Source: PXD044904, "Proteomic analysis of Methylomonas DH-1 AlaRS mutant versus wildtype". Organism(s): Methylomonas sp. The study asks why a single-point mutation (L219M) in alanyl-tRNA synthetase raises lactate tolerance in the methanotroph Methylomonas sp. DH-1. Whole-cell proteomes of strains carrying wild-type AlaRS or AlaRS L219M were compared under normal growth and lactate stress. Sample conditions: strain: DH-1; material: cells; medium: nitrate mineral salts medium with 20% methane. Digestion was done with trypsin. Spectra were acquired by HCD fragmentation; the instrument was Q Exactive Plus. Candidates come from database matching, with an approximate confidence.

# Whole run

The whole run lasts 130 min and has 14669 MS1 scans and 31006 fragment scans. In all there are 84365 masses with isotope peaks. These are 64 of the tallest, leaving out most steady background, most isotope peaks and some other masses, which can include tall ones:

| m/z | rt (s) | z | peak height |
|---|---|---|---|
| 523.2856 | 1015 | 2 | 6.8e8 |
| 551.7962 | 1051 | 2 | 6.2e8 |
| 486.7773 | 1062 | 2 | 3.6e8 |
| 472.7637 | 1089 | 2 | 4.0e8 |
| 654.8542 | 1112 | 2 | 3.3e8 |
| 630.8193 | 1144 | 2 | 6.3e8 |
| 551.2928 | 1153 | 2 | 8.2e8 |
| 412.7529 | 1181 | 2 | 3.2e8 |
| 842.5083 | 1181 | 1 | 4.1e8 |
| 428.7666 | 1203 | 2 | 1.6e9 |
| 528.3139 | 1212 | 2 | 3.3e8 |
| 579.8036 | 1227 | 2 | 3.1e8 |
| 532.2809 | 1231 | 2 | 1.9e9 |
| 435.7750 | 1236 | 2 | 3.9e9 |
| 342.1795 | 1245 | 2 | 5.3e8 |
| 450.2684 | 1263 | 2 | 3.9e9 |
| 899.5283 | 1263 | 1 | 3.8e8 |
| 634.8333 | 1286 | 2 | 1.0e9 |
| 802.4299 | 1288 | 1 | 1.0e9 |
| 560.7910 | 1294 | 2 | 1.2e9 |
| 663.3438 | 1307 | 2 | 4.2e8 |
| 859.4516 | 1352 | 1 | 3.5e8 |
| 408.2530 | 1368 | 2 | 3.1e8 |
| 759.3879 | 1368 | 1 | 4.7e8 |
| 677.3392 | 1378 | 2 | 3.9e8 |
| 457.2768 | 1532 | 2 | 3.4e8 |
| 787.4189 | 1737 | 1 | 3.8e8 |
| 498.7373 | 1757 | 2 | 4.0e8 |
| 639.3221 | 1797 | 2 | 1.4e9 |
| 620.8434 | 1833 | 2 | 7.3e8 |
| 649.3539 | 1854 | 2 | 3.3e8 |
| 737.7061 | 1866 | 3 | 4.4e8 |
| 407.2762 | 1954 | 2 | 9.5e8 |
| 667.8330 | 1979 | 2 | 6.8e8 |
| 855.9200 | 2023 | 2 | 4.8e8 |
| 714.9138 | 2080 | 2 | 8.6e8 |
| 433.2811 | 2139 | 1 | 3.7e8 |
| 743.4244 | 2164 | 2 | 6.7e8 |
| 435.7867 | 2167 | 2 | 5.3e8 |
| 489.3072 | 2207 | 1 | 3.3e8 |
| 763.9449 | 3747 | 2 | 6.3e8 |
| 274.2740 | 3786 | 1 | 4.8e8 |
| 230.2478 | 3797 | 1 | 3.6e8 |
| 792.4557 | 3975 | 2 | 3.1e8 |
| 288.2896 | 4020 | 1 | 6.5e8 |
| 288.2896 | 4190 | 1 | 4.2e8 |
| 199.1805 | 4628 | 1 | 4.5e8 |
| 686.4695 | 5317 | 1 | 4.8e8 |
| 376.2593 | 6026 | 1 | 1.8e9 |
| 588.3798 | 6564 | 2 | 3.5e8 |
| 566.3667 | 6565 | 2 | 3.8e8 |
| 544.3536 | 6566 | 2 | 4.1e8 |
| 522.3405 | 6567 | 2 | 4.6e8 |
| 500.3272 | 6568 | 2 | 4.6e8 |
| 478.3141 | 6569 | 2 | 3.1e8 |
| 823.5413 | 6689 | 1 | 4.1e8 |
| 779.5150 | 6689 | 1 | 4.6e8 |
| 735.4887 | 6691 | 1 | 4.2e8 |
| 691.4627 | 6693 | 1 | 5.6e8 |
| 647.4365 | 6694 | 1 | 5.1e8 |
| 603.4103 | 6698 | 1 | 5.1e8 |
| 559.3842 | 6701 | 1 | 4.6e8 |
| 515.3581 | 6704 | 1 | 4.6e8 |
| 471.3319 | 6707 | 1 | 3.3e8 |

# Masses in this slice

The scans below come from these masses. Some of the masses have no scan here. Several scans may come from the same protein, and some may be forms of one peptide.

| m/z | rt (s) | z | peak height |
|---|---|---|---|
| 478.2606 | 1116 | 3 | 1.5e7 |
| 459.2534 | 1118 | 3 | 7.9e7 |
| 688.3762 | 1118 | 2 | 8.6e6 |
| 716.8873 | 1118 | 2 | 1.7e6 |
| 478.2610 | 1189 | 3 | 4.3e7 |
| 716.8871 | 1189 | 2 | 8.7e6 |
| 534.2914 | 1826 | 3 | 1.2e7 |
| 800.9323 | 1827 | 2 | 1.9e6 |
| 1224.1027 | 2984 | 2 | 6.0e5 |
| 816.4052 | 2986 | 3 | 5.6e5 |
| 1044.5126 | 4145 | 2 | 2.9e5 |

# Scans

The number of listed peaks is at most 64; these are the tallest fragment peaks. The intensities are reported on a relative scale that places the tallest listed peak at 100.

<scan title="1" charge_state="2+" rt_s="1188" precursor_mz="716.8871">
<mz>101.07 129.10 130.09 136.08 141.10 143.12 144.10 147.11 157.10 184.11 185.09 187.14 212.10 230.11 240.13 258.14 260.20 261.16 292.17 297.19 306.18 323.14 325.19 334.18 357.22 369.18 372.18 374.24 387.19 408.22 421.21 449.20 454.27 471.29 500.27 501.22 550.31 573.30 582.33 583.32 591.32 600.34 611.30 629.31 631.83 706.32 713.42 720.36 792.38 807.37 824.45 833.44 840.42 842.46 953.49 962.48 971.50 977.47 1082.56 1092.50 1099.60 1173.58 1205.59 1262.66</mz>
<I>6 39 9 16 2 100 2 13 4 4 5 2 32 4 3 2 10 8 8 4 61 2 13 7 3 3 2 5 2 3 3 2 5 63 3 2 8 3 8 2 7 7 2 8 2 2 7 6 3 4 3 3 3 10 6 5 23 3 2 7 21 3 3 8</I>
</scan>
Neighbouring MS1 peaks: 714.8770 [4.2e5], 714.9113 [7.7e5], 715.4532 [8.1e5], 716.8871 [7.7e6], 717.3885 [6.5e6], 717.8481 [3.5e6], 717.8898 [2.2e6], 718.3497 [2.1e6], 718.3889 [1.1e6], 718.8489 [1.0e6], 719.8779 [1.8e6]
Candidates:
1) [Carbamidomethyl]-LYKEEIEPNIK (confidence 85%)
2) another sequence or form (confidence 15%)
Protein: Ketol-acid reductoisomerase (NADP(+)) (ilvC, A0A291IM97, Methylomonas koyamae)
Ion assignments: [(147.11, "y1"), (260.20, "y2"), (374.24, "y3"), (471.29, "y4"), (600.34, "y5"), (713.42, "y6"), (357.22, "y6²⁺"), (842.46, "y7"), (971.50, "y8"), (1099.60, "y9"), (550.31, "y9²⁺"), (1262.66, "y10"), (631.83, "y10²⁺"), (334.18, "b2"), (591.32, "b4"), (720.36, "b5"), (833.44, "b6"), (962.48, "b7"), (1173.58, "b9"), (129.10, "y1-H2O"), (130.09, "y1-NH3"), (582.33, "y5-H2O"), (824.45, "y7-H2O"), (953.49, "y8-H2O"), (573.30, "b4-H2O"), (143.12, "a1"), (306.18, "a2"), (184.11, "internal PN-CO"), (212.10, "internal PN"), (240.13, "internal KE-H2O"), (258.14, "internal KE"), (292.17, "internal YK"), (325.19, "internal PNI"), (369.18, "internal KEE-H2O"), (372.18, "internal EEI"), (387.19, "internal KEE"), (421.21, "internal YKE"), (500.27, "internal KEEI"), (501.22, "internal EEIE"), (136.08, "immonium Y")]

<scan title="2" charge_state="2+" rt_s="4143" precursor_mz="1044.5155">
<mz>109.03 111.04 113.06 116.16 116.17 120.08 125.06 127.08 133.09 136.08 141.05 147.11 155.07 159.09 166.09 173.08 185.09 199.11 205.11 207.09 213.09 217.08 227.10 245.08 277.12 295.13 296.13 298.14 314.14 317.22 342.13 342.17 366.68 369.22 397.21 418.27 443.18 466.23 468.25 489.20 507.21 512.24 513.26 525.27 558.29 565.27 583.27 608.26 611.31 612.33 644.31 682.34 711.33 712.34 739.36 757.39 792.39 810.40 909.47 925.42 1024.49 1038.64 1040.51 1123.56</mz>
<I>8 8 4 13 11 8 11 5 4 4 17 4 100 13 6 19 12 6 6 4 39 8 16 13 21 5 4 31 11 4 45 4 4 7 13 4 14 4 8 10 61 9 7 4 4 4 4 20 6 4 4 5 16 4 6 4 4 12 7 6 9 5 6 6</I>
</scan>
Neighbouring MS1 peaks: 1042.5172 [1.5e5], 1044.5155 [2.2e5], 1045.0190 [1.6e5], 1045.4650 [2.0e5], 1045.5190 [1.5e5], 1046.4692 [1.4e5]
Candidates:
1) DVPEAVAGADVVMILTPDEF (confidence 99%)
Protein: Ketol-acid reductoisomerase (NADP(+)) (ilvC, A0A291IM97, Methylomonas koyamae)
Ion assignments: [(166.09, "y1"), (295.13, "y2"), (507.21, "y4"), (608.26, "y5"), (512.24, "b5"), (611.31, "b6"), (682.34, "b7"), (739.36, "b8"), (810.40, "b9"), (925.42, "b10"), (1024.49, "b11"), (1123.56, "b12"), (277.12, "y2-H2O"), (489.20, "y4-H2O"), (792.39, "b9-H2O"), (296.13, "internal TPD-H2O"), (298.14, "internal PEA"), (314.14, "internal TPD"), (342.13, "internal PDE"), (397.21, "internal VPEA"), (443.18, "internal TPDE"), (468.25, "internal PEAVA"), (525.27, "internal PEAVAG"), (120.08, "immonium F")]

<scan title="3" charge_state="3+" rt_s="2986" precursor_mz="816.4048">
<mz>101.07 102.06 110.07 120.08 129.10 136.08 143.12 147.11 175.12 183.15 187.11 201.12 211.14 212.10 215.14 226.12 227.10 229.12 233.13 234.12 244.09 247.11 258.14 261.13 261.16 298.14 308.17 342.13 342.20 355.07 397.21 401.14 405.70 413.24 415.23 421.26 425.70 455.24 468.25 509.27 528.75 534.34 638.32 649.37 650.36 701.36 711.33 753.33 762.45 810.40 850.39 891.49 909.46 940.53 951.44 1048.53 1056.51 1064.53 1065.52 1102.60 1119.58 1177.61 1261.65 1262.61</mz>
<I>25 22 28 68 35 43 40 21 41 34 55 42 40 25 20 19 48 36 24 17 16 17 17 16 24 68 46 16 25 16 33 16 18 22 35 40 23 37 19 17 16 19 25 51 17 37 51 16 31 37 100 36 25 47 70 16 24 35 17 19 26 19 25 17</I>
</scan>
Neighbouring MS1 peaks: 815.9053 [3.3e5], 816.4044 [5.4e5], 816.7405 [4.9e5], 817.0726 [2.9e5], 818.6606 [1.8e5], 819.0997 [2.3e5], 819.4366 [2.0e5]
Candidates:
1) DVPEAVAGADVVM[Oxidation]ILTPDEFQSK (confidence 90%)
Protein: Ketol-acid reductoisomerase (NADP(+)) (ilvC, A0A291IM97, Methylomonas koyamae)
Ion assignments: [(147.11, "y1"), (509.27, "y4"), (638.32, "y5"), (753.33, "y6"), (850.39, "y7"), (425.70, "y7²⁺"), (951.44, "y8"), (1064.53, "y9"), (1177.61, "y10"), (810.40, "b9"), (129.10, "y1-H2O"), (187.11, "a2"), (244.09, "internal GAD"), (298.14, "internal PEA"), (342.13, "internal PDE"), (397.21, "internal VPEA"), (468.25, "internal PEAVA"), (101.07, "immonium Q"), (102.06, "immonium E"), (120.08, "immonium F")]

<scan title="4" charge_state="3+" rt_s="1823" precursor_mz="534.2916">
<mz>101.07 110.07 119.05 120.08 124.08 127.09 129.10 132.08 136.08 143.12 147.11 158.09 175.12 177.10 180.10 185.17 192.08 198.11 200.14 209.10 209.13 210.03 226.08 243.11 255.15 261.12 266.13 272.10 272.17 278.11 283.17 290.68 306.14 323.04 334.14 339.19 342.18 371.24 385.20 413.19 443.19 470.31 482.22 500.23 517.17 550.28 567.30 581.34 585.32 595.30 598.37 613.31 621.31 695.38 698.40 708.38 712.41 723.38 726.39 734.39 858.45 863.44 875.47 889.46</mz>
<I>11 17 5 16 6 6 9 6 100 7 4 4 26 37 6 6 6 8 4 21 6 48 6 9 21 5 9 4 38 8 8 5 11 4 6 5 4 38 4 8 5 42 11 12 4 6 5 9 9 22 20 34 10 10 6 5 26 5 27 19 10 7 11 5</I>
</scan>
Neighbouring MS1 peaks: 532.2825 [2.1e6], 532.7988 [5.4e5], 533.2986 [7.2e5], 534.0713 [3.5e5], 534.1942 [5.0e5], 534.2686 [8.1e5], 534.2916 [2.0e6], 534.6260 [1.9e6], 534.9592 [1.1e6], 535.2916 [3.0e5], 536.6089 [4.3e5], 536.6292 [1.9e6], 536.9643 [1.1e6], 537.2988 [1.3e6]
Candidates:
1) AHGFSILYNQVVPR (confidence 99%)
Protein: Ketol-acid reductoisomerase (NADP(+)) (ilvC, A0A291IM97, Methylomonas koyamae)
Ion assignments: [(175.12, "y1"), (272.17, "y2"), (371.24, "y3"), (470.31, "y4"), (598.37, "y5"), (712.41, "y6"), (875.47, "y7"), (209.10, "b2"), (266.13, "b3"), (413.19, "b4"), (500.23, "b5"), (613.31, "b6"), (726.39, "b7"), (889.46, "b8"), (158.09, "y1-NH3"), (255.15, "y2-NH3"), (581.34, "y5-NH3"), (695.38, "y6-NH3"), (858.45, "y7-NH3"), (482.22, "b5-H2O"), (595.30, "b6-H2O"), (708.38, "b7-H2O"), (385.20, "a4"), (585.32, "a6"), (698.40, "a7"), (243.11, "internal NQ"), (278.11, "internal YN"), (101.07, "immonium Q"), (110.07, "immonium H"), (120.08, "immonium F"), (136.08, "immonium Y")]

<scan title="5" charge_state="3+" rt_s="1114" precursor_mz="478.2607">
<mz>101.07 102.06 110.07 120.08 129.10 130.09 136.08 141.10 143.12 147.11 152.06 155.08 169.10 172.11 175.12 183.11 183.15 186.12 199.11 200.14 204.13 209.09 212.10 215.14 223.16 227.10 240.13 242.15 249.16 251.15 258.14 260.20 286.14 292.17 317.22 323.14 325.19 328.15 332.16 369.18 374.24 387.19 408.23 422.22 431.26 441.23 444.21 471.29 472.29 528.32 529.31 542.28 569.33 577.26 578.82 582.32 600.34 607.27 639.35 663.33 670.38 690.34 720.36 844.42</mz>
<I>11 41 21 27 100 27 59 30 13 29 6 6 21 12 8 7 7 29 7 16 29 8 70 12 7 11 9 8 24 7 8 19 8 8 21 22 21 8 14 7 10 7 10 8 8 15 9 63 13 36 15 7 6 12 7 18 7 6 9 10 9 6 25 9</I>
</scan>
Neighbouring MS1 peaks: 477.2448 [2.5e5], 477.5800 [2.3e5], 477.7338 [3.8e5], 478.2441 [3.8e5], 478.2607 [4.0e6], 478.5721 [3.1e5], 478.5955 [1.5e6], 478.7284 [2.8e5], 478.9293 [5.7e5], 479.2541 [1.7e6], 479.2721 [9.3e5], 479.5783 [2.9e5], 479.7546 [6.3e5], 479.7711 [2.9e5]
Candidates:
1) [Carbamidomethyl]-LYKEEIEPNIK (confidence 30%)
2) LYKE[Carbamidomethyl]EIEPNIK (confidence 15%)
3) LYKEE[Carbamidomethyl]IEPNIK (confidence 15%)
4) LYK[Carbamidomethyl]EEIEPNIK (confidence 10%)
5) another sequence or form (confidence 30%)
Protein: Ketol-acid reductoisomerase (NADP(+)) (ilvC, A0A291IM97, Methylomonas koyamae), if the peptide is right
Ion assignments (best match): [(147.11, "y1"), (260.20, "y2"), (374.24, "y3"), (471.29, "y4"), (600.34, "y5"), (720.36, "b5"), (129.10, "y1-H2O"), (130.09, "y1-NH3"), (582.32, "y5-H2O"), (143.12, "a1"), (325.19, "internal PNI"), (369.18, "internal KEE-H2O"), (387.19, "internal KEE"), (102.06, "immonium E"), (136.08, "immonium Y")]

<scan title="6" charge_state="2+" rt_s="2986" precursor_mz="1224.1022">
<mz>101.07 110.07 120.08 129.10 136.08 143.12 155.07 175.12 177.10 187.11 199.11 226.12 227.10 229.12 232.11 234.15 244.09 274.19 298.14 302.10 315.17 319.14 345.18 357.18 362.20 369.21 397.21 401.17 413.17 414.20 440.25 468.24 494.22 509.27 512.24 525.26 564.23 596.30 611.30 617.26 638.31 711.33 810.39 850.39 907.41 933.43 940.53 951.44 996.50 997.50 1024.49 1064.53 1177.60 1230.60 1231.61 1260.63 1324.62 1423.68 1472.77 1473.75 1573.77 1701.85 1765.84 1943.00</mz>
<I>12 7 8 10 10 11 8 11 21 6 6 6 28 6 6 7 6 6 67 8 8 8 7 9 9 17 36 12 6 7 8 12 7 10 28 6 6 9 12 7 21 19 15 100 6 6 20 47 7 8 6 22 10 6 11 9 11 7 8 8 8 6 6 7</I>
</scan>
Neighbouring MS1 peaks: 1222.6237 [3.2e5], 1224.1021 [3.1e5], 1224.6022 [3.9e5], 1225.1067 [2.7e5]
Same neutral mass as scan 3, in a different charge state and at about the same time. Recurring here: that scan's b9, y4, y5, y7, y8, y9 and y10.
Candidates:
1) DVPEAVAGADVVM[Oxidation]ILTPDEFQSK (confidence 99%)
Protein: Ketol-acid reductoisomerase (NADP(+)) (ilvC, A0A291IM97, Methylomonas koyamae)
Ion assignments: [(234.15, "y2"), (362.20, "y3"), (509.27, "y4"), (638.31, "y5"), (850.39, "y7"), (951.44, "y8"), (1064.53, "y9"), (1177.60, "y10"), (512.24, "b5"), (611.30, "b6"), (810.39, "b9"), (1024.49, "b11"), (129.10, "y1-H2O"), (345.18, "y3-NH3"), (933.43, "y8-H2O"), (494.22, "b5-H2O"), (907.41, "b10-H2O"), (187.11, "a2"), (996.50, "a11"), (244.09, "internal GAD"), (298.14, "internal PEA"), (397.21, "internal VPEA"), (468.24, "internal PEAVA"), (525.26, "internal PEAVAG"), (617.26, "internal PDEFQ"), (101.07, "immonium Q"), (120.08, "immonium F"), (997.50, "a11 M+1")]

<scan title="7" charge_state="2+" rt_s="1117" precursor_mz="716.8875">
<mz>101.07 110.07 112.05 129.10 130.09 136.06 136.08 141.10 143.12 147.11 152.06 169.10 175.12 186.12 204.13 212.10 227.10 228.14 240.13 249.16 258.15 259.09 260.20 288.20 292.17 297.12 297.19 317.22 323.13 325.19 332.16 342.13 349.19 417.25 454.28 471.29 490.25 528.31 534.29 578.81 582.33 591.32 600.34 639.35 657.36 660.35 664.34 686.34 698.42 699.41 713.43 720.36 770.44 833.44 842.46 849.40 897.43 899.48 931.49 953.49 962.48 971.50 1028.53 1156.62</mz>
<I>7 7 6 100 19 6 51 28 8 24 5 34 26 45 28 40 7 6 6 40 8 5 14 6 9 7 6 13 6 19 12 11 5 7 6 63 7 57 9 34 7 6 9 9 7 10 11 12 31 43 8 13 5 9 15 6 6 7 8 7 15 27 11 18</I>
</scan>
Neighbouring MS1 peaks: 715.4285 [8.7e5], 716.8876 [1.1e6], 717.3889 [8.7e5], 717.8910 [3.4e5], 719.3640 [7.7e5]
Same precursor as scan 1. A modification may sit on another residue here, which would move the fragments between the two sites. Shared peaks include scan 1's b7, y1, y2, y4, y5, y6, y7 and y8.
Candidates:
1) LYK[Carbamidomethyl]EEIEPNIK (confidence 75%)
2) another sequence or form (confidence 25%)
Protein: Ketol-acid reductoisomerase (NADP(+)) (ilvC, A0A291IM97, Methylomonas koyamae), if the peptide is right
Ion assignments: [(147.11, "y1"), (260.20, "y2"), (471.29, "y4"), (600.34, "y5"), (713.43, "y6"), (842.46, "y7"), (971.50, "y8"), (1156.62, "y9"), (578.81, "y9²⁺"), (660.35, "y10²⁺"), (591.32, "b4"), (720.36, "b5"), (833.44, "b6"), (962.48, "b7"), (129.10, "y1-H2O"), (130.09, "y1-NH3"), (582.33, "y5-H2O"), (953.49, "y8-H2O"), (249.16, "a2"), (325.19, "internal PNI"), (136.08, "immonium Y")]

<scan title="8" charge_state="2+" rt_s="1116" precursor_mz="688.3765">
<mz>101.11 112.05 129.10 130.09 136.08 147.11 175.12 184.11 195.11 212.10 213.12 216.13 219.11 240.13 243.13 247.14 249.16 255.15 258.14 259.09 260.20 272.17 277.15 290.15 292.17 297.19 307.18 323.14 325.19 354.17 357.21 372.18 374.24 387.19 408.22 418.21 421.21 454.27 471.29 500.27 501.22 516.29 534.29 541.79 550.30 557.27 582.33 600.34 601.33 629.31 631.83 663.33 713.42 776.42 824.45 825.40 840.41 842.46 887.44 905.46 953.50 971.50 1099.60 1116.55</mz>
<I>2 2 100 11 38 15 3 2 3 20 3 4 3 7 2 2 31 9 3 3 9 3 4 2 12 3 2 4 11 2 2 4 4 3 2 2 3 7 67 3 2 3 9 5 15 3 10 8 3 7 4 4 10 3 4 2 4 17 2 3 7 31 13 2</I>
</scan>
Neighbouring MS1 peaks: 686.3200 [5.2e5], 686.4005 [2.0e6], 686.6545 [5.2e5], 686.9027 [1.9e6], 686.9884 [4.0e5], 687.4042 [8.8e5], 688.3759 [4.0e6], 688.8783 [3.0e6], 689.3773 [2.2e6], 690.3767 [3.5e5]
Against scan 1, the neutral mass is about 57.02 Da lighter. The peaks in common include scan 1's y5, y6, y6²⁺, y7, y8, y9, y9²⁺ and y10²⁺. Moved by the same mass: scan 1's b2 to 277.15, b4 to 534.29, b5 to 663.33, b6 to 776.42, b7 to 905.46.
Candidates:
1) LYKEEIEPNIK (confidence 99%)
Protein: Ketol-acid reductoisomerase (NADP(+)) (ilvC, A0A291IM97, Methylomonas koyamae)
Ion assignments: [(147.11, "y1"), (260.20, "y2"), (374.24, "y3"), (471.29, "y4"), (600.34, "y5"), (713.42, "y6"), (357.21, "y6²⁺"), (842.46, "y7"), (971.50, "y8"), (1099.60, "y9"), (550.30, "y9²⁺"), (631.83, "y10²⁺"), (277.15, "b2"), (534.29, "b4"), (663.33, "b5"), (776.42, "b6"), (905.46, "b7"), (1116.55, "b9"), (129.10, "y1-H2O"), (130.09, "y1-NH3"), (582.33, "y5-H2O"), (824.45, "y7-H2O"), (953.50, "y8-H2O"), (541.79, "y9-NH3²⁺"), (516.29, "b4-H2O"), (249.16, "a2"), (184.11, "internal PN-CO"), (212.10, "internal PN"), (240.13, "internal KE-H2O"), (243.13, "internal EI"), (258.14, "internal KE"), (259.09, "internal EE"), (292.17, "internal YK"), (325.19, "internal PNI"), (354.17, "internal EEI-H2O"), (372.18, "internal EEI"), (387.19, "internal KEE"), (421.21, "internal YKE"), (500.27, "internal KEEI"), (501.22, "internal EEIE"), (101.11, "immonium K"), (136.08, "immonium Y")]

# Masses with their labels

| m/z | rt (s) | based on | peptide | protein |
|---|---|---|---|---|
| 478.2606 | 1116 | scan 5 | [Carbamidomethyl]-LYKEEIEPNIK (only a guess) | ilvC, if the peptide is right |
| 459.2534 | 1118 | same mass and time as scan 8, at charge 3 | LYKEEIEPNIK | ilvC |
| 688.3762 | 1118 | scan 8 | LYKEEIEPNIK | ilvC |
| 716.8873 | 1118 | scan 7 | LYK[Carbamidomethyl]EEIEPNIK (uncertain) | ilvC, if the peptide is right |
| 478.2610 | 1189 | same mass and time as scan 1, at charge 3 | [Carbamidomethyl]-LYKEEIEPNIK | ilvC |
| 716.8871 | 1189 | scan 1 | [Carbamidomethyl]-LYKEEIEPNIK | ilvC |
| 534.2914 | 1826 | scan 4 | AHGFSILYNQVVPR | ilvC |
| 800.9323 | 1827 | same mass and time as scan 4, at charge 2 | AHGFSILYNQVVPR | ilvC |
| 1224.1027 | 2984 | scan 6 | DVPEAVAGADVVM[Oxidation]ILTPDEFQSK | ilvC |
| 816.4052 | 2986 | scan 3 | DVPEAVAGADVVM[Oxidation]ILTPDEFQSK | ilvC |
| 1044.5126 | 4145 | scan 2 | DVPEAVAGADVVMILTPDEF | ilvC |

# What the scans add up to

- Scans 1, 2, 3, 4, 6 and 8: 4 peptides of Ketol-acid reductoisomerase (NADP(+)) (ilvC, A0A291IM97, Methylomonas koyamae). These scans cover residues 65-98 and 106-119 of its 338 residues. Scans 5 and 7 may belong here too.